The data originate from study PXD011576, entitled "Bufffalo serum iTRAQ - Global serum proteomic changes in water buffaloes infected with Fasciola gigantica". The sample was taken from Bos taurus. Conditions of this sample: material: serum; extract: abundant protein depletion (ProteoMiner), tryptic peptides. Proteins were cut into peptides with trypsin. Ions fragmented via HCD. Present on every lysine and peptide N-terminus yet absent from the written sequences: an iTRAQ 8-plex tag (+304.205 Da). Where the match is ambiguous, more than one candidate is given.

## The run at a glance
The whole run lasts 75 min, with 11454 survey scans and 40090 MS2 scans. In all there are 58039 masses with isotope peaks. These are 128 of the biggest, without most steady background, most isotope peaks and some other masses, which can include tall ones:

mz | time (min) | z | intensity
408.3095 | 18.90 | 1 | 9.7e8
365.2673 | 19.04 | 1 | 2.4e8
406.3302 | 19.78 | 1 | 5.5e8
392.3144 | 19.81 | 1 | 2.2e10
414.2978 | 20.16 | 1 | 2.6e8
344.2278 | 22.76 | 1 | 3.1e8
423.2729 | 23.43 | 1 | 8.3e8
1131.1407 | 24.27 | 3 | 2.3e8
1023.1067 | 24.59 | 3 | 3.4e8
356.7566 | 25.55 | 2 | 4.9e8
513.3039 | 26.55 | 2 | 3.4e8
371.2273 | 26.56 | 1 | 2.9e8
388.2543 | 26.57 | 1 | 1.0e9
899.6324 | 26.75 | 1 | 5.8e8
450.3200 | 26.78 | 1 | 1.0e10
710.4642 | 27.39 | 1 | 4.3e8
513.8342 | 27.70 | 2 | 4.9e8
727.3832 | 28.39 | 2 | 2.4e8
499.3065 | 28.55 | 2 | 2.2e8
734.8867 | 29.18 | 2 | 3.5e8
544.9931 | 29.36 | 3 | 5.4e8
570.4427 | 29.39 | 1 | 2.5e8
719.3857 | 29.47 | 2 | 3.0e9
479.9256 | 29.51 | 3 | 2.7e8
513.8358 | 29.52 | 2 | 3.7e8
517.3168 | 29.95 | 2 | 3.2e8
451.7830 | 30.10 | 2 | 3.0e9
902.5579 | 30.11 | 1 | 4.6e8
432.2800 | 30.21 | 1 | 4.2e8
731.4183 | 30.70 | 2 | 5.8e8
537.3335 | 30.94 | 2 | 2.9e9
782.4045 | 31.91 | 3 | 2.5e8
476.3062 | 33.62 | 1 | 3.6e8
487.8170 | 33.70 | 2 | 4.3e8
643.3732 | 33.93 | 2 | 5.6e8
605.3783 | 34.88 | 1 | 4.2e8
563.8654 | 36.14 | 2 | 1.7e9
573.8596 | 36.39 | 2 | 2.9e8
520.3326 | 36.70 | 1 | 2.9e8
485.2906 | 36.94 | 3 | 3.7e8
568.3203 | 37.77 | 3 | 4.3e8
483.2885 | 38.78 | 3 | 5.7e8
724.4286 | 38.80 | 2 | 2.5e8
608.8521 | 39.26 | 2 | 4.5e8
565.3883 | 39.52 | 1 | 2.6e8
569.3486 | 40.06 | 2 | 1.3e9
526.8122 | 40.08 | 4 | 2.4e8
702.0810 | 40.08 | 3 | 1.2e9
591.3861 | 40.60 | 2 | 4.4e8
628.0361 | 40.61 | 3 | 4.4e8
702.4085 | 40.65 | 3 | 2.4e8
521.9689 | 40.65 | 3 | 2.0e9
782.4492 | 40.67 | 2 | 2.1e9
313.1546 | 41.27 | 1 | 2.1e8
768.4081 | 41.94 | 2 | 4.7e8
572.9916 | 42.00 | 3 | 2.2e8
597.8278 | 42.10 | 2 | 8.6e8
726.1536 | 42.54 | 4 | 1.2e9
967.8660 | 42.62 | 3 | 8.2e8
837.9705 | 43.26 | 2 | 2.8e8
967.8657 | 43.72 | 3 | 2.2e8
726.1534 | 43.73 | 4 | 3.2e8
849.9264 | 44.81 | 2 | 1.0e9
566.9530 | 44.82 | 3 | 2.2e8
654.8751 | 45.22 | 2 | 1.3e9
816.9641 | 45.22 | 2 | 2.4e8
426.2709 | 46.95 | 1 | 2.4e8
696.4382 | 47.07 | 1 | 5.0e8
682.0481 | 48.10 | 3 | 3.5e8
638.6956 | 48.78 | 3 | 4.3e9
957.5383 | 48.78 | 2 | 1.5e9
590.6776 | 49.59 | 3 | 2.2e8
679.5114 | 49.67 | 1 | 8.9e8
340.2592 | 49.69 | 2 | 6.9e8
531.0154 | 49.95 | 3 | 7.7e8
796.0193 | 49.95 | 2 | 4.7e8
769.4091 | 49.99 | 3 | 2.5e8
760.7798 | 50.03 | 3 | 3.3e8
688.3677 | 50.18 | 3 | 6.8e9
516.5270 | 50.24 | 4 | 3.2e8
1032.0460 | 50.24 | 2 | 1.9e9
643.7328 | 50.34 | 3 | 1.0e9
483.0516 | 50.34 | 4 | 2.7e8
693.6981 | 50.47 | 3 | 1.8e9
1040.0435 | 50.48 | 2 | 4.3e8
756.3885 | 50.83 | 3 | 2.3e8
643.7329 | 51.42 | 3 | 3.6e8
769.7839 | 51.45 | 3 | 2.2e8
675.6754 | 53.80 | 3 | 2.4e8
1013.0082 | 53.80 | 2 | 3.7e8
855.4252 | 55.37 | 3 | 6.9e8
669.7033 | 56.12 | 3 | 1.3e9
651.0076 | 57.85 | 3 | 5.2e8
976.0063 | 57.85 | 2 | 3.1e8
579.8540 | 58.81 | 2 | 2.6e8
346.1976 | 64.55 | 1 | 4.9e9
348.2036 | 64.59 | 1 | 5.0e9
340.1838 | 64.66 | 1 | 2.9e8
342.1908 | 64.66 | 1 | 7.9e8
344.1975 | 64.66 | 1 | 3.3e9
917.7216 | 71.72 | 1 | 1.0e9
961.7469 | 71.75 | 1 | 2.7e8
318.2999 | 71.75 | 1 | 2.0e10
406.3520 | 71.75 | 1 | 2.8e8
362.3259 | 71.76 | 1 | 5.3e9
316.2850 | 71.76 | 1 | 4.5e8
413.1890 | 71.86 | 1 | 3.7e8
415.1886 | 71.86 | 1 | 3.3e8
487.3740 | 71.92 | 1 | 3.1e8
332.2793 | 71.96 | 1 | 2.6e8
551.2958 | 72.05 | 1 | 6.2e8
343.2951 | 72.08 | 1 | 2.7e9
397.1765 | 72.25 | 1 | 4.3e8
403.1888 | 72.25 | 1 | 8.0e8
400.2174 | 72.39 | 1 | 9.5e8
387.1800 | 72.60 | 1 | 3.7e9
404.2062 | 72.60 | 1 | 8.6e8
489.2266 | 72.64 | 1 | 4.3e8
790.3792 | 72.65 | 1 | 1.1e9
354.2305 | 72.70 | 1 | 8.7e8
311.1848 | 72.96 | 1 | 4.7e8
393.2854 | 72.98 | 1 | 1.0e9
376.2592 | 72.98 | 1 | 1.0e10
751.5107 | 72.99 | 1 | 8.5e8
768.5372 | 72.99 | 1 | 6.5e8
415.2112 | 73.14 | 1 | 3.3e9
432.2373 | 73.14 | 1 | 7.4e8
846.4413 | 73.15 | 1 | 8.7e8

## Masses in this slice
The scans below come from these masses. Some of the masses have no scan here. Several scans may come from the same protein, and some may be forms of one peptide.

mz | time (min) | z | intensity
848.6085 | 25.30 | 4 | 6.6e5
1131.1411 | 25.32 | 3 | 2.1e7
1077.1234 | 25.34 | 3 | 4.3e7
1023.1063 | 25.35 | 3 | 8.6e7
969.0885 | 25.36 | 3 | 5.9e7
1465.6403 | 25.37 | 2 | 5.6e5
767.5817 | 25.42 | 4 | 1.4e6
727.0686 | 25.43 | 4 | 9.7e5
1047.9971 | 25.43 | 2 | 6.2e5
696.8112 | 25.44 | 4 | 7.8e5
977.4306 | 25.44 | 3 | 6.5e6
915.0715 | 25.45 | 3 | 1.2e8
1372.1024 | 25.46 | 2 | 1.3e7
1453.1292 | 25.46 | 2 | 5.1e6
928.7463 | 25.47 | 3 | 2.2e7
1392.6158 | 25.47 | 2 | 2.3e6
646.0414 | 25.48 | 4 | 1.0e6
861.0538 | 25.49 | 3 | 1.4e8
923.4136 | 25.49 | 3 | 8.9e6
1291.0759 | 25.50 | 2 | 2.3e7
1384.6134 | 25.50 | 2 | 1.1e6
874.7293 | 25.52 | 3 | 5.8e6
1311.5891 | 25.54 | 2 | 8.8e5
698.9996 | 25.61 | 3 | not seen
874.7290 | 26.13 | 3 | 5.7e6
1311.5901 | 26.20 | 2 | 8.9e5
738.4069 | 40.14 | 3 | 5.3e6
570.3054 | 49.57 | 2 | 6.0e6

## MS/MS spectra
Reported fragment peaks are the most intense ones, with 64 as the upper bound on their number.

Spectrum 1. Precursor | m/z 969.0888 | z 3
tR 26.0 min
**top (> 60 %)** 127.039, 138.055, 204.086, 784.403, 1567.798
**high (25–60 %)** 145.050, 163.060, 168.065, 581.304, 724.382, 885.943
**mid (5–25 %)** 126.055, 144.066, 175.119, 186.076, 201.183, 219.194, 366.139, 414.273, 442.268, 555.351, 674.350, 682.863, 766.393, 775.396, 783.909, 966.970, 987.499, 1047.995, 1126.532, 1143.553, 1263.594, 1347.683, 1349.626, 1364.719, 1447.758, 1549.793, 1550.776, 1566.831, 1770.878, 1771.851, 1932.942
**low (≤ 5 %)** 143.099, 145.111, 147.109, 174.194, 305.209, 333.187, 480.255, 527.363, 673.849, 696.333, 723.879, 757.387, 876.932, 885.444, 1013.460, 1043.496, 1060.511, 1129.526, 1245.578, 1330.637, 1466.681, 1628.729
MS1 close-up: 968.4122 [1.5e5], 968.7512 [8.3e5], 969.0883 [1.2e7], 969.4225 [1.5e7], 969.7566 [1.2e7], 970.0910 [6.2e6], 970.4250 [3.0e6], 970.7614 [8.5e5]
ID: HLN[Glycan:HexNAc2Hex7]DTFSAR [good, 90%]
Source protein: Ig mu chain C region (A0A3Q1M032, Bos taurus)
Peak assignments: 138.06 [HexNAc fragment oxonium]; 144.07 [HexNAc fragment oxonium]; 168.07 [HexNAc-2H2O oxonium]; 175.12 [y1]; 186.08 [HexNAc-H2O oxonium]; 204.09 [HexNAc oxonium]; 305.21 [whole tag]; 333.19 [y3]; 366.14 [HexHexNAc oxonium]; 414.27 [a1]; 442.27 [b1]; 480.26 [y4]; 527.36 [a2]; 555.35 [b2]; 581.30 [y5]; 682.86 [Y0++]; 696.33 [y6]; 784.40 [Y1++]; 885.94 [Y2++]; 966.97 [Y3++]; 1048.00 [Y4++]; 1364.72 [Y0]; 1567.80 [Y1]; 1770.88 [Y2]; 1932.94 [Y3]

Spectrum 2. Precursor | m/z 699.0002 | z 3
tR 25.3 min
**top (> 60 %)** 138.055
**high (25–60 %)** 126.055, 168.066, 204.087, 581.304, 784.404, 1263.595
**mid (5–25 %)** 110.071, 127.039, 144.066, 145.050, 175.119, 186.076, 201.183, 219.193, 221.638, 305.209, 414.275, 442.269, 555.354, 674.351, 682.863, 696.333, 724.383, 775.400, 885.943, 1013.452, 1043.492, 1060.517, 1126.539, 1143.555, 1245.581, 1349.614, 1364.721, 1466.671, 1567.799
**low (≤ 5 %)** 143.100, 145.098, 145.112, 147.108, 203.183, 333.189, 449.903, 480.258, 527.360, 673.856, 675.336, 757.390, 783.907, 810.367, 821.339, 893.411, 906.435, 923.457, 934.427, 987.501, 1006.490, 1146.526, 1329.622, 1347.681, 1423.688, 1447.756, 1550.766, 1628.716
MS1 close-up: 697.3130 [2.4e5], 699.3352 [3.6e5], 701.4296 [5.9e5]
ID: HLN[Glycan:HexNAc2Hex2]DTFSAR [good, 90%]
Source protein: Ig mu chain C region (A0A3Q1M032, Bos taurus)
Peak assignments: 110.07 [immonium H]; 138.06 [HexNAc fragment oxonium]; 144.07 [HexNAc fragment oxonium]; 168.07 [HexNAc-2H2O oxonium]; 175.12 [y1]; 186.08 [HexNAc-H2O oxonium]; 204.09 [HexNAc oxonium]; 221.64 [b1++]; 333.19 [y3]; 414.28 [a1]; 442.27 [b1]; 480.26 [y4]; 527.36 [a2]; 555.35 [b2]; 581.30 [y5]; 682.86 [Y0++]; 696.33 [y6]; 784.40 [Y1++]; 810.37 [y7]; 885.94 [Y2++]; 906.44 [y8-NH3]; 923.46 [y8]; 1364.72 [Y0]; 1567.80 [Y1]

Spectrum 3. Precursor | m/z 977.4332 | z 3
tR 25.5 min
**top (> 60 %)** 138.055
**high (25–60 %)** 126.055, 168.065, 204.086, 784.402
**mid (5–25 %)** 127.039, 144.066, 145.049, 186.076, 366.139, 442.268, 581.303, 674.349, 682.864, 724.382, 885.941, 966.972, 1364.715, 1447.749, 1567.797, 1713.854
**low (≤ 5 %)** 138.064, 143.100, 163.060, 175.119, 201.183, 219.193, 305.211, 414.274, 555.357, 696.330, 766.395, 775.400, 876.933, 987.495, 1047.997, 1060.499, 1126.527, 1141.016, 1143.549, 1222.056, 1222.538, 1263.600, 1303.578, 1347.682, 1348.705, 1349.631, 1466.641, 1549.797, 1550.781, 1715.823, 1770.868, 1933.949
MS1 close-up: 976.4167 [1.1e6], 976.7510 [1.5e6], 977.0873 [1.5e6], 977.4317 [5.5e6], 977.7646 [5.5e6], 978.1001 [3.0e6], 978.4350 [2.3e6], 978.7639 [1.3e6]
ID: HLN[Glycan:HexNAc3Hex5Fuc1]DTFSAR [good, 90%]
Source protein: Ig mu chain C region (A0A3Q1M032, Bos taurus)
Peak assignments: 138.06 [HexNAc fragment oxonium]; 144.07 [HexNAc fragment oxonium]; 168.07 [HexNAc-2H2O oxonium]; 175.12 [y1]; 186.08 [HexNAc-H2O oxonium]; 204.09 [HexNAc oxonium]; 305.21 [whole tag]; 366.14 [HexHexNAc oxonium]; 414.27 [a1]; 442.27 [b1]; 555.36 [b2]; 581.30 [y5]; 682.86 [Y0++]; 696.33 [y6]; 784.40 [Y1++]; 885.94 [Y2++]; 966.97 [Y3++]; 1048.00 [Y4++]; 1364.72 [Y0]; 1567.80 [Y1]; 1713.85 [Y1+Fuc]; 1770.87 [Y2]

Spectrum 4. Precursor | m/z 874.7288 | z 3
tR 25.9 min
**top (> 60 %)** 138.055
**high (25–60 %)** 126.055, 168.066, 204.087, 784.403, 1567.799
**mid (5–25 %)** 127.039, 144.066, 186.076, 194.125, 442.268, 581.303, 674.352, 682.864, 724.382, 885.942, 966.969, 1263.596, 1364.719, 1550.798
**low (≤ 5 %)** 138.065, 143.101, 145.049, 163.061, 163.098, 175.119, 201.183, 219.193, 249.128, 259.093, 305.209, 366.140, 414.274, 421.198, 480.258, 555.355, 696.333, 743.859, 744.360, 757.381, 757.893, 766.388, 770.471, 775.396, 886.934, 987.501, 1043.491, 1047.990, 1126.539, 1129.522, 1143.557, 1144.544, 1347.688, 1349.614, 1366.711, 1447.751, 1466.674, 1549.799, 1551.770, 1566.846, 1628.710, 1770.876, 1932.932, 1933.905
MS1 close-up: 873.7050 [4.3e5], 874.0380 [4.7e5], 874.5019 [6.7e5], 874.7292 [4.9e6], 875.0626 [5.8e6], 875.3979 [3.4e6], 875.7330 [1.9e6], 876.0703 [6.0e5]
ID: HLN[Glycan:HexNAc3Hex4]DTFSAR [good, 90%]
Source protein: Ig mu chain C region (A0A3Q1M032, Bos taurus)
Peak assignments: 138.06 [HexNAc fragment oxonium]; 144.07 [HexNAc fragment oxonium]; 168.07 [HexNAc-2H2O oxonium]; 175.12 [y1]; 186.08 [HexNAc-H2O oxonium]; 204.09 [HexNAc oxonium]; 366.14 [HexHexNAc oxonium]; 414.27 [a1]; 442.27 [b1]; 480.26 [y4]; 555.36 [b2]; 581.30 [y5]; 682.86 [Y0++]; 696.33 [y6]; 784.40 [Y1++]; 885.94 [Y2++]; 966.97 [Y3++]; 1047.99 [Y4++]; 1364.72 [Y0]; 1567.80 [Y1]; 1770.88 [Y2]; 1932.93 [Y3]

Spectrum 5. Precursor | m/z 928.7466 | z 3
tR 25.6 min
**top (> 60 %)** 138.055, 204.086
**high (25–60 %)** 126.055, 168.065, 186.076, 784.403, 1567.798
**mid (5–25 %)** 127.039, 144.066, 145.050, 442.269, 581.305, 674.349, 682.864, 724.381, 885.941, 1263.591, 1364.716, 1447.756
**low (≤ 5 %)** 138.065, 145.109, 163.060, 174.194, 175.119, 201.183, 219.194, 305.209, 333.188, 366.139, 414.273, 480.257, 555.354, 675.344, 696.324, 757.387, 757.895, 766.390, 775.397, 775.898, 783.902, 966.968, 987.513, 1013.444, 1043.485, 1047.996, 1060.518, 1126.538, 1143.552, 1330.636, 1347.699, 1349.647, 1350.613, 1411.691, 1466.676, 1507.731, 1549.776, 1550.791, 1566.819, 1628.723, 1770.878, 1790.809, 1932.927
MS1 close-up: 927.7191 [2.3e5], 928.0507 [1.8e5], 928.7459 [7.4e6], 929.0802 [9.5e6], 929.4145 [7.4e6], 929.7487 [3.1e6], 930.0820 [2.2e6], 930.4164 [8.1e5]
ID: HLN[Glycan:HexNAc3Hex5]DTFSAR [good, 90%]
Source protein: Ig mu chain C region (A0A3Q1M032, Bos taurus)
Peak assignments: 138.06 [HexNAc fragment oxonium]; 144.07 [HexNAc fragment oxonium]; 168.07 [HexNAc-2H2O oxonium]; 175.12 [y1]; 186.08 [HexNAc-H2O oxonium]; 204.09 [HexNAc oxonium]; 333.19 [y3]; 366.14 [HexHexNAc oxonium]; 414.27 [a1]; 442.27 [b1]; 480.26 [y4]; 555.35 [b2]; 581.31 [y5]; 682.86 [Y0++]; 696.32 [y6]; 784.40 [Y1++]; 885.94 [Y2++]; 966.97 [Y3++]; 1048.00 [Y4++]; 1364.72 [Y0]; 1567.80 [Y1]; 1770.88 [Y2]; 1932.93 [Y3]

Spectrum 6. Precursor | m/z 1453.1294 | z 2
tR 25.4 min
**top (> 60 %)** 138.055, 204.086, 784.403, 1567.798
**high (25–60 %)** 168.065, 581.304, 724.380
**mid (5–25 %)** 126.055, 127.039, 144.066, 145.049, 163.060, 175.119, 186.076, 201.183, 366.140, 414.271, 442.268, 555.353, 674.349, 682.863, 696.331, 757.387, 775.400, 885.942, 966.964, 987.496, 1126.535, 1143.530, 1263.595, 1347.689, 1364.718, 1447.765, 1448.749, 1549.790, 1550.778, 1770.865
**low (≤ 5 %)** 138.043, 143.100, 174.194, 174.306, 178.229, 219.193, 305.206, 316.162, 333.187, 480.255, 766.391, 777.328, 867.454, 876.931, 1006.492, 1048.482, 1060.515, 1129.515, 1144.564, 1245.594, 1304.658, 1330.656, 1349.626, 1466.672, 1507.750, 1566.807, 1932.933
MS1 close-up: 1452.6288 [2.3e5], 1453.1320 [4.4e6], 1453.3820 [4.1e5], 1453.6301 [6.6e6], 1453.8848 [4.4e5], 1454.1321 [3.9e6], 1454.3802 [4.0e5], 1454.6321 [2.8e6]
ID: HLN[Glycan:HexNAc2Hex7]DTFSAR [good, 90%]
Source protein: Ig mu chain C region (A0A3Q1M032, Bos taurus)
Peak assignments: 138.06 [HexNAc fragment oxonium]; 144.07 [HexNAc fragment oxonium]; 168.07 [HexNAc-2H2O oxonium]; 175.12 [y1]; 186.08 [HexNAc-H2O oxonium]; 204.09 [HexNAc oxonium]; 316.16 [y3-NH3]; 333.19 [y3]; 366.14 [HexHexNAc oxonium]; 414.27 [a1]; 442.27 [b1]; 480.26 [y4]; 555.35 [b2]; 581.30 [y5]; 682.86 [Y0++]; 696.33 [y6]; 784.40 [Y1++]; 867.45 [b5-H2O]; 885.94 [Y2++]; 966.96 [Y3++]; 1364.72 [Y0]; 1567.80 [Y1]; 1770.87 [Y2]; 1932.93 [Y3]

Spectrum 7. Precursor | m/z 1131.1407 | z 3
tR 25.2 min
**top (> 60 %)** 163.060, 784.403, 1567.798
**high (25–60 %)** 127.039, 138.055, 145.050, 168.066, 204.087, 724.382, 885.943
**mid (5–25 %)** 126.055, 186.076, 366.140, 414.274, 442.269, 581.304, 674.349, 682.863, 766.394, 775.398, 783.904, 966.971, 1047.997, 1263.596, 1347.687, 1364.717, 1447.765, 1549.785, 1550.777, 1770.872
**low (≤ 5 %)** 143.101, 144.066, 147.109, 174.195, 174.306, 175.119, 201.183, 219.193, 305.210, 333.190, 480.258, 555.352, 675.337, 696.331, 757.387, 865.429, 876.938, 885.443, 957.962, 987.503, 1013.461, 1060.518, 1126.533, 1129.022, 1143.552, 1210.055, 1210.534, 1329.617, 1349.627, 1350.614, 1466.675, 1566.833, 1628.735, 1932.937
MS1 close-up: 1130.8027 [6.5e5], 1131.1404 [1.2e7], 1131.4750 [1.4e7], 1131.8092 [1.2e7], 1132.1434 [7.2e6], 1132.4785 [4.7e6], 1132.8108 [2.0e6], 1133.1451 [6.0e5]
ID: HLN[Glycan:HexNAc2Hex10]DTFSAR [good, 90%]
Source protein: Ig mu chain C region (A0A3Q1M032, Bos taurus)
Peak assignments: 138.06 [HexNAc fragment oxonium]; 144.07 [HexNAc fragment oxonium]; 168.07 [HexNAc-2H2O oxonium]; 175.12 [y1]; 186.08 [HexNAc-H2O oxonium]; 204.09 [HexNAc oxonium]; 333.19 [y3]; 366.14 [HexHexNAc oxonium]; 414.27 [a1]; 442.27 [b1]; 480.26 [y4]; 555.35 [b2]; 581.30 [y5]; 682.86 [Y0++]; 696.33 [y6]; 784.40 [Y1++]; 885.94 [Y2++]; 966.97 [Y3++]; 1048.00 [Y4++]; 1129.02 [Y5++]; 1364.72 [Y0]; 1567.80 [Y1]; 1770.87 [Y2]; 1932.94 [Y3]

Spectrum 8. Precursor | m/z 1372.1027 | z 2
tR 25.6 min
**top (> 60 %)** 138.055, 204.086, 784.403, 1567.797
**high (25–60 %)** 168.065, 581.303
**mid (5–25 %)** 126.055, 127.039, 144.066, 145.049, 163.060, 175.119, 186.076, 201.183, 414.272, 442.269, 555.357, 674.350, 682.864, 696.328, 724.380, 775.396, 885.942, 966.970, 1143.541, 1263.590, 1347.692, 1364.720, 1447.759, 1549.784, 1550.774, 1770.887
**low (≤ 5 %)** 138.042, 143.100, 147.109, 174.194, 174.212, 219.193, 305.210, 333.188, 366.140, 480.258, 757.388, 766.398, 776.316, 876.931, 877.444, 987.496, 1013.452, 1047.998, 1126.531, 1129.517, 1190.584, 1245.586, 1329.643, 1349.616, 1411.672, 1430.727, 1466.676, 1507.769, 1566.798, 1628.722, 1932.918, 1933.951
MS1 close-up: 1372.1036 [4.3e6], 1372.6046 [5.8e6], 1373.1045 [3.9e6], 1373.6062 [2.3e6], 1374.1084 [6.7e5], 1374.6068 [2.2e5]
ID: HLN[Glycan:HexNAc2Hex6]DTFSAR [good, 90%]
Source protein: Ig mu chain C region (A0A3Q1M032, Bos taurus)
Peak assignments: 138.06 [HexNAc fragment oxonium]; 144.07 [HexNAc fragment oxonium]; 168.07 [HexNAc-2H2O oxonium]; 175.12 [y1]; 186.08 [HexNAc-H2O oxonium]; 204.09 [HexNAc oxonium]; 333.19 [y3]; 366.14 [HexHexNAc oxonium]; 414.27 [a1]; 442.27 [b1]; 480.26 [y4]; 555.36 [b2]; 581.30 [y5]; 682.86 [Y0++]; 696.33 [y6]; 784.40 [Y1++]; 885.94 [Y2++]; 966.97 [Y3++]; 1048.00 [Y4++]; 1364.72 [Y0]; 1567.80 [Y1]; 1770.89 [Y2]; 1932.92 [Y3]

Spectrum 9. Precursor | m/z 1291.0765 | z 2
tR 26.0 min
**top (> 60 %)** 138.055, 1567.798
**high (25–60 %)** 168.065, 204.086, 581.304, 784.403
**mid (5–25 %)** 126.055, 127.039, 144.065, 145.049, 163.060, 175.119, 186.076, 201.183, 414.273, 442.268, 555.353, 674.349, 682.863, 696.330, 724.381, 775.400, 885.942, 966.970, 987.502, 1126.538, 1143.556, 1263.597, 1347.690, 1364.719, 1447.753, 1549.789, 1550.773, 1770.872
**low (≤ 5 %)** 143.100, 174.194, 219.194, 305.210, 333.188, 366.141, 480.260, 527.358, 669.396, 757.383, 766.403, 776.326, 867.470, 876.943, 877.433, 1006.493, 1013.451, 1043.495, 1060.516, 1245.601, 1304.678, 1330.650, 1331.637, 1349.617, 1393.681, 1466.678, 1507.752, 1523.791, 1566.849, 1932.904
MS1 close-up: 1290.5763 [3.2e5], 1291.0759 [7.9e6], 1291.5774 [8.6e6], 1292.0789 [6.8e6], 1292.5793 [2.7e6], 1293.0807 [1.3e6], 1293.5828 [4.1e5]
ID: HLN[Glycan:HexNAc2Hex5]DTFSAR [good, 90%]
Source protein: Ig mu chain C region (A0A3Q1M032, Bos taurus)
Peak assignments: 138.06 [HexNAc fragment oxonium]; 144.07 [HexNAc fragment oxonium]; 168.07 [HexNAc-2H2O oxonium]; 175.12 [y1]; 186.08 [HexNAc-H2O oxonium]; 204.09 [HexNAc oxonium]; 305.21 [whole tag]; 333.19 [y3]; 366.14 [HexHexNAc oxonium]; 414.27 [a1]; 442.27 [b1]; 480.26 [y4]; 527.36 [a2]; 555.35 [b2]; 581.30 [y5]; 669.40 [b3]; 682.86 [Y0++]; 696.33 [y6]; 784.40 [Y1++]; 867.47 [b5-H2O]; 885.94 [Y2++]; 966.97 [Y3++]; 1364.72 [Y0]; 1567.80 [Y1]; 1770.87 [Y2]

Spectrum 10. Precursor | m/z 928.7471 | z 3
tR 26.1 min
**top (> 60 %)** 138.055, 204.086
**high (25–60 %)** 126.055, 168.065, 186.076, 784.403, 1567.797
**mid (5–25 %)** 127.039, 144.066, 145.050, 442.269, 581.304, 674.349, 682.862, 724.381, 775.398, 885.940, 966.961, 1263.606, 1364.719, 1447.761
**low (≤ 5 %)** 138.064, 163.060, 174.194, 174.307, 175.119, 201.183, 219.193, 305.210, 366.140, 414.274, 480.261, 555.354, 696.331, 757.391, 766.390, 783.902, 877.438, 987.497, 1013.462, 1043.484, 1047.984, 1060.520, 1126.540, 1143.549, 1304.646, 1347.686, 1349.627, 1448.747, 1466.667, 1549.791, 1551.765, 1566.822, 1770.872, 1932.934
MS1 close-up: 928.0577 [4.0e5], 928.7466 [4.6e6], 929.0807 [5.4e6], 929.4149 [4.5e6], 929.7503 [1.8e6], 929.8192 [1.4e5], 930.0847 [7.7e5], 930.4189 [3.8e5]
ID: HLN[Glycan:HexNAc3Hex5]DTFSAR [good, 90%]
Source protein: Ig mu chain C region (A0A3Q1M032, Bos taurus)
Peak assignments: 138.06 [HexNAc fragment oxonium]; 144.07 [HexNAc fragment oxonium]; 168.07 [HexNAc-2H2O oxonium]; 175.12 [y1]; 186.08 [HexNAc-H2O oxonium]; 204.09 [HexNAc oxonium]; 305.21 [whole tag]; 366.14 [HexHexNAc oxonium]; 414.27 [a1]; 442.27 [b1]; 480.26 [y4]; 555.35 [b2]; 581.30 [y5]; 682.86 [Y0++]; 696.33 [y6]; 784.40 [Y1++]; 885.94 [Y2++]; 966.96 [Y3++]; 1047.98 [Y4++]; 1364.72 [Y0]; 1567.80 [Y1]; 1770.87 [Y2]; 1932.93 [Y3]

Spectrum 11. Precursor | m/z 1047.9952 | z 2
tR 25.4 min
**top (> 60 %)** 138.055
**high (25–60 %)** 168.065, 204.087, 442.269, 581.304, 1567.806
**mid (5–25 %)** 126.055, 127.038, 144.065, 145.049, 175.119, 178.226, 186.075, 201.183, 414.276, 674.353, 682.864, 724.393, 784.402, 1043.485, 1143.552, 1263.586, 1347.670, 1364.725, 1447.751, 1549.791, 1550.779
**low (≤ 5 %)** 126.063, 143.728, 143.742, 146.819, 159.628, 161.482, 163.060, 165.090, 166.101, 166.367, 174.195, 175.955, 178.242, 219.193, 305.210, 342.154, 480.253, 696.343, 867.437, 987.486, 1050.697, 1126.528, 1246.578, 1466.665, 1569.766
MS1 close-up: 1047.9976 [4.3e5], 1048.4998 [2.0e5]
ID: HLN[Glycan:HexNAc2Hex2]DTFSAR [good, 90%]
Source protein: Ig mu chain C region (A0A3Q1M032, Bos taurus)
Peak assignments: 138.06 [HexNAc fragment oxonium]; 144.07 [HexNAc fragment oxonium]; 168.07 [HexNAc-2H2O oxonium]; 175.12 [y1]; 186.08 [HexNAc-H2O oxonium]; 204.09 [HexNAc oxonium]; 305.21 [whole tag]; 414.28 [a1]; 442.27 [b1]; 480.25 [y4]; 581.30 [y5]; 682.86 [Y0++]; 696.34 [y6]; 784.40 [Y1++]; 1364.73 [Y0]; 1567.81 [Y1]

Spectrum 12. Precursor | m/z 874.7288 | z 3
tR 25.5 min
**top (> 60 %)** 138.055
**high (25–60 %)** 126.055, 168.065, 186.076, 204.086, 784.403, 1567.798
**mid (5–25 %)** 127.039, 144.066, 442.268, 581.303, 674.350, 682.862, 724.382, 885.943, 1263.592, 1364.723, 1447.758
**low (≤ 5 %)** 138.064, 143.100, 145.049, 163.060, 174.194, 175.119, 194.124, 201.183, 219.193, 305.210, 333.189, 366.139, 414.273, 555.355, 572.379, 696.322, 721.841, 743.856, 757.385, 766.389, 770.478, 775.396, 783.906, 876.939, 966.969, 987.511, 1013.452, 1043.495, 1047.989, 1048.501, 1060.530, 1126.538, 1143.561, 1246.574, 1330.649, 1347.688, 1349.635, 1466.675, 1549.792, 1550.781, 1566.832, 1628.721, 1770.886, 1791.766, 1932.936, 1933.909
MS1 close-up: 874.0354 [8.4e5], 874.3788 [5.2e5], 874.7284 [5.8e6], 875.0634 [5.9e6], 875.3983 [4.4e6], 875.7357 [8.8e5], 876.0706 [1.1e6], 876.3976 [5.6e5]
ID: HLN[Glycan:HexNAc3Hex4]DTFSAR [good, 90%]
Source protein: Ig mu chain C region (A0A3Q1M032, Bos taurus)
Peak assignments: 138.06 [HexNAc fragment oxonium]; 144.07 [HexNAc fragment oxonium]; 168.07 [HexNAc-2H2O oxonium]; 175.12 [y1]; 186.08 [HexNAc-H2O oxonium]; 204.09 [HexNAc oxonium]; 305.21 [whole tag]; 333.19 [y3]; 366.14 [HexHexNAc oxonium]; 414.27 [a1]; 442.27 [b1]; 555.36 [b2]; 581.30 [y5]; 682.86 [Y0++]; 696.32 [y6]; 784.40 [Y1++]; 885.94 [Y2++]; 966.97 [Y3++]; 1047.99 [Y4++]; 1364.72 [Y0]; 1567.80 [Y1]; 1770.89 [Y2]; 1932.94 [Y3]

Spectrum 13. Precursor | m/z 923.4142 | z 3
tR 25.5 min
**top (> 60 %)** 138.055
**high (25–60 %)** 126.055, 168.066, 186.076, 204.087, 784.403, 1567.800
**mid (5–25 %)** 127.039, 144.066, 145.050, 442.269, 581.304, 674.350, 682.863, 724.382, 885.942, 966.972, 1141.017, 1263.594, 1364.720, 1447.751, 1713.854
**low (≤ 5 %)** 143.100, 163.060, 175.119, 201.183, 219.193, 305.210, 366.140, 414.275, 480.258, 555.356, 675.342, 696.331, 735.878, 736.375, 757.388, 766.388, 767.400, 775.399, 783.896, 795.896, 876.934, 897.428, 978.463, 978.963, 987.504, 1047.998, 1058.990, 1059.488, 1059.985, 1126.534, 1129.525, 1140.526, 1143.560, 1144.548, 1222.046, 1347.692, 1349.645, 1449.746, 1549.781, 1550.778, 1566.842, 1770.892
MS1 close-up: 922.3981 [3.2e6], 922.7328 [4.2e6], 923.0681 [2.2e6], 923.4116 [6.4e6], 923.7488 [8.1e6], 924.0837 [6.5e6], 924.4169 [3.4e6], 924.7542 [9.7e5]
ID: HLN[Glycan:HexNAc3Hex4Fuc1]DTFSAR [good, 90%]
Source protein: Ig mu chain C region (A0A3Q1M032, Bos taurus)
Peak assignments: 138.06 [HexNAc fragment oxonium]; 144.07 [HexNAc fragment oxonium]; 168.07 [HexNAc-2H2O oxonium]; 175.12 [y1]; 186.08 [HexNAc-H2O oxonium]; 204.09 [HexNAc oxonium]; 366.14 [HexHexNAc oxonium]; 414.28 [a1]; 442.27 [b1]; 480.26 [y4]; 555.36 [b2]; 581.30 [y5]; 682.86 [Y0++]; 696.33 [y6]; 767.40 [b4-NH3]; 784.40 [Y1++]; 885.94 [Y2++]; 966.97 [Y3++]; 1048.00 [Y4++]; 1364.72 [Y0]; 1567.80 [Y1]; 1713.85 [Y1+Fuc]; 1770.89 [Y2]

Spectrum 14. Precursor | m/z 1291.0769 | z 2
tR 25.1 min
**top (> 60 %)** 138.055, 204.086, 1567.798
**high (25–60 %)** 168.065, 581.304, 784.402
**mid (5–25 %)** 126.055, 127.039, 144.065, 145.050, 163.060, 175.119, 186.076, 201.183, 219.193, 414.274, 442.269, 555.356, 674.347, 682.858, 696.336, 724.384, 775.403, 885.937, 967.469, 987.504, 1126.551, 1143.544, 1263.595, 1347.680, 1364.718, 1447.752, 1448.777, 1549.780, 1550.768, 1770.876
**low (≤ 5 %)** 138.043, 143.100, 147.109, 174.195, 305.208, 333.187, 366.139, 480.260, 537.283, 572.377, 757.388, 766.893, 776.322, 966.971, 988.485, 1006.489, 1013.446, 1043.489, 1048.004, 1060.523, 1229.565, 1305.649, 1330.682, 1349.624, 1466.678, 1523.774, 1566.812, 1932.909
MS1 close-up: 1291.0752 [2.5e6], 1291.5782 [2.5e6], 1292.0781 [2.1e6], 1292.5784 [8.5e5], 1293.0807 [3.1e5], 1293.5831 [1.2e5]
ID: HLN[Glycan:HexNAc2Hex5]DTFSAR [good, 90%]
Source protein: Ig mu chain C region (A0A3Q1M032, Bos taurus)
Peak assignments: 138.06 [HexNAc fragment oxonium]; 144.07 [HexNAc fragment oxonium]; 168.07 [HexNAc-2H2O oxonium]; 175.12 [y1]; 186.08 [HexNAc-H2O oxonium]; 204.09 [HexNAc oxonium]; 333.19 [y3]; 366.14 [HexHexNAc oxonium]; 414.27 [a1]; 442.27 [b1]; 480.26 [y4]; 555.36 [b2]; 581.30 [y5]; 682.86 [Y0++]; 696.34 [y6]; 784.40 [Y1++]; 885.94 [Y2++]; 966.97 [Y3++]; 967.47 [Y3++ isotope]; 1048.00 [Y4++]; 1364.72 [Y0]; 1567.80 [Y1]; 1770.88 [Y2]; 1932.91 [Y3]

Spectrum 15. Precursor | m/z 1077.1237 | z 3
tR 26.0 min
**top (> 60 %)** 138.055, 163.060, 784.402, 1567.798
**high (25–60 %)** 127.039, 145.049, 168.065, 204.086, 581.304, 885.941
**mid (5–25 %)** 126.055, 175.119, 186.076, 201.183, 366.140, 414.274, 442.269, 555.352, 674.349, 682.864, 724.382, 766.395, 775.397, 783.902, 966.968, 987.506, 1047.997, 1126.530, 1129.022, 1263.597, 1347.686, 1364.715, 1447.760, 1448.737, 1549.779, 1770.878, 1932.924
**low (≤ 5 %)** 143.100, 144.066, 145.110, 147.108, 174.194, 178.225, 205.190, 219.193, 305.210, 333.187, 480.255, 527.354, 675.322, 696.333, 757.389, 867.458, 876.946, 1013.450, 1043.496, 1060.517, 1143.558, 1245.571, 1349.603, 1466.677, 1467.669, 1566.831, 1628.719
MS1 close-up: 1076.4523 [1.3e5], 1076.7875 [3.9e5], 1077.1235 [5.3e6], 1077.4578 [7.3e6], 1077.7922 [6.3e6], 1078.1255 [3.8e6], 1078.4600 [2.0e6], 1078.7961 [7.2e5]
ID: HLN[Glycan:HexNAc2Hex9]DTFSAR [good, 90%]
Source protein: Ig mu chain C region (A0A3Q1M032, Bos taurus)
Peak assignments: 138.06 [HexNAc fragment oxonium]; 144.07 [HexNAc fragment oxonium]; 168.07 [HexNAc-2H2O oxonium]; 175.12 [y1]; 186.08 [HexNAc-H2O oxonium]; 204.09 [HexNAc oxonium]; 305.21 [whole tag]; 333.19 [y3]; 366.14 [HexHexNAc oxonium]; 414.27 [a1]; 442.27 [b1]; 480.26 [y4]; 527.35 [a2]; 555.35 [b2]; 581.30 [y5]; 682.86 [Y0++]; 696.33 [y6]; 784.40 [Y1++]; 867.46 [b5-H2O]; 885.94 [Y2++]; 966.97 [Y3++]; 1048.00 [Y4++]; 1129.02 [Y5++]; 1364.72 [Y0]; 1567.80 [Y1]; 1770.88 [Y2]; 1932.92 [Y3]

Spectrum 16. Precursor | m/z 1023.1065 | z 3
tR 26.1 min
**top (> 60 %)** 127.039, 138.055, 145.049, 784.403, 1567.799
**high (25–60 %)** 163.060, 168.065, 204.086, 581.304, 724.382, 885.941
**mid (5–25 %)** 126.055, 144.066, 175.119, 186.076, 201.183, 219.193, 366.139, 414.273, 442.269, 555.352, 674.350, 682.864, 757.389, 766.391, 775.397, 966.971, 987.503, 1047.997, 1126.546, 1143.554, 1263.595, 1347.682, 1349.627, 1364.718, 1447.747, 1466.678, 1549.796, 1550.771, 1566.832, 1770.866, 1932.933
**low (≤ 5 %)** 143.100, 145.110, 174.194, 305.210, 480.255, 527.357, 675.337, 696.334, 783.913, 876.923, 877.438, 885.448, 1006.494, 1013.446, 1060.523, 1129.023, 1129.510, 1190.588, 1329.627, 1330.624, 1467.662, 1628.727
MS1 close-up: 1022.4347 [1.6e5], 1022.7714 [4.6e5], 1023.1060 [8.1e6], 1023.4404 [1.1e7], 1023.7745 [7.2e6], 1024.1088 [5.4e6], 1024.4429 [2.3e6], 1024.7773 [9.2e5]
ID: HLN[Glycan:HexNAc2Hex8]DTFSAR [good, 90%]
Source protein: Ig mu chain C region (A0A3Q1M032, Bos taurus)
Peak assignments: 138.06 [HexNAc fragment oxonium]; 144.07 [HexNAc fragment oxonium]; 168.07 [HexNAc-2H2O oxonium]; 175.12 [y1]; 186.08 [HexNAc-H2O oxonium]; 204.09 [HexNAc oxonium]; 305.21 [whole tag]; 366.14 [HexHexNAc oxonium]; 414.27 [a1]; 442.27 [b1]; 480.26 [y4]; 527.36 [a2]; 555.35 [b2]; 581.30 [y5]; 682.86 [Y0++]; 696.33 [y6]; 784.40 [Y1++]; 885.94 [Y2++]; 966.97 [Y3++]; 1048.00 [Y4++]; 1129.02 [Y5++]; 1190.59 [b8]; 1364.72 [Y0]; 1567.80 [Y1]; 1770.87 [Y2]; 1932.93 [Y3]

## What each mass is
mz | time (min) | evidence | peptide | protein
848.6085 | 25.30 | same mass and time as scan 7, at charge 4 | HLN[Glycan:HexNAc2Hex10]DTFSAR | Ig mu chain C region (A0A3Q1M032)
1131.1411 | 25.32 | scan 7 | HLN[Glycan:HexNAc2Hex10]DTFSAR | Ig mu chain C region (A0A3Q1M032)
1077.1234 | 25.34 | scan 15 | HLN[Glycan:HexNAc2Hex9]DTFSAR | Ig mu chain C region (A0A3Q1M032)
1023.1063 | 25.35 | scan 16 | HLN[Glycan:HexNAc2Hex8]DTFSAR | Ig mu chain C region (A0A3Q1M032)
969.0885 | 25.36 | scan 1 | HLN[Glycan:HexNAc2Hex7]DTFSAR | Ig mu chain C region (A0A3Q1M032)
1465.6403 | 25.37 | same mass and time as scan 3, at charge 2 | HLN[Glycan:HexNAc3Hex5Fuc1]DTFSAR | Ig mu chain C region (A0A3Q1M032)
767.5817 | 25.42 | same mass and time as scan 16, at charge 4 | HLN[Glycan:HexNAc2Hex8]DTFSAR | Ig mu chain C region (A0A3Q1M032)
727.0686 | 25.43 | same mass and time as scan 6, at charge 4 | HLN[Glycan:HexNAc2Hex7]DTFSAR | Ig mu chain C region (A0A3Q1M032)
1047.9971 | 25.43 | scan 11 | HLN[Glycan:HexNAc2Hex2]DTFSAR | Ig mu chain C region (A0A3Q1M032)
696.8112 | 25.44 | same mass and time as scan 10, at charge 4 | HLN[Glycan:HexNAc3Hex5]DTFSAR | Ig mu chain C region (A0A3Q1M032)
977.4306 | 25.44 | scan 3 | HLN[Glycan:HexNAc3Hex5Fuc1]DTFSAR | Ig mu chain C region (A0A3Q1M032)
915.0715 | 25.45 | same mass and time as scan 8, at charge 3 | HLN[Glycan:HexNAc2Hex6]DTFSAR | Ig mu chain C region (A0A3Q1M032)
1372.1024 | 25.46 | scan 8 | HLN[Glycan:HexNAc2Hex6]DTFSAR | Ig mu chain C region (A0A3Q1M032)
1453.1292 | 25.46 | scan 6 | HLN[Glycan:HexNAc2Hex7]DTFSAR | Ig mu chain C region (A0A3Q1M032)
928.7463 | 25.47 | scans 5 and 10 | HLN[Glycan:HexNAc3Hex5]DTFSAR | Ig mu chain C region (A0A3Q1M032)
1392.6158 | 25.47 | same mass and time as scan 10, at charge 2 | HLN[Glycan:HexNAc3Hex5]DTFSAR | Ig mu chain C region (A0A3Q1M032)
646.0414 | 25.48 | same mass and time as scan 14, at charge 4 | HLN[Glycan:HexNAc2Hex5]DTFSAR | Ig mu chain C region (A0A3Q1M032)
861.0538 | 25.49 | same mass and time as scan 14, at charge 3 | HLN[Glycan:HexNAc2Hex5]DTFSAR | Ig mu chain C region (A0A3Q1M032)
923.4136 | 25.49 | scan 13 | HLN[Glycan:HexNAc3Hex4Fuc1]DTFSAR | Ig mu chain C region (A0A3Q1M032)
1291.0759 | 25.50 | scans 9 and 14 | HLN[Glycan:HexNAc2Hex5]DTFSAR | Ig mu chain C region (A0A3Q1M032)
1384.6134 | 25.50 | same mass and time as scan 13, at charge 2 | HLN[Glycan:HexNAc3Hex4Fuc1]DTFSAR | Ig mu chain C region (A0A3Q1M032)
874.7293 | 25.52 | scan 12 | HLN[Glycan:HexNAc3Hex4]DTFSAR | Ig mu chain C region (A0A3Q1M032)
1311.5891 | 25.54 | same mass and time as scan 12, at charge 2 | HLN[Glycan:HexNAc3Hex4]DTFSAR | Ig mu chain C region (A0A3Q1M032)
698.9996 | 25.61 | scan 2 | HLN[Glycan:HexNAc2Hex2]DTFSAR | Ig mu chain C region (A0A3Q1M032)
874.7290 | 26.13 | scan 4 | HLN[Glycan:HexNAc3Hex4]DTFSAR | Ig mu chain C region (A0A3Q1M032)
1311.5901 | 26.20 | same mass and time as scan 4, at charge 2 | HLN[Glycan:HexNAc3Hex4]DTFSAR | Ig mu chain C region (A0A3Q1M032)
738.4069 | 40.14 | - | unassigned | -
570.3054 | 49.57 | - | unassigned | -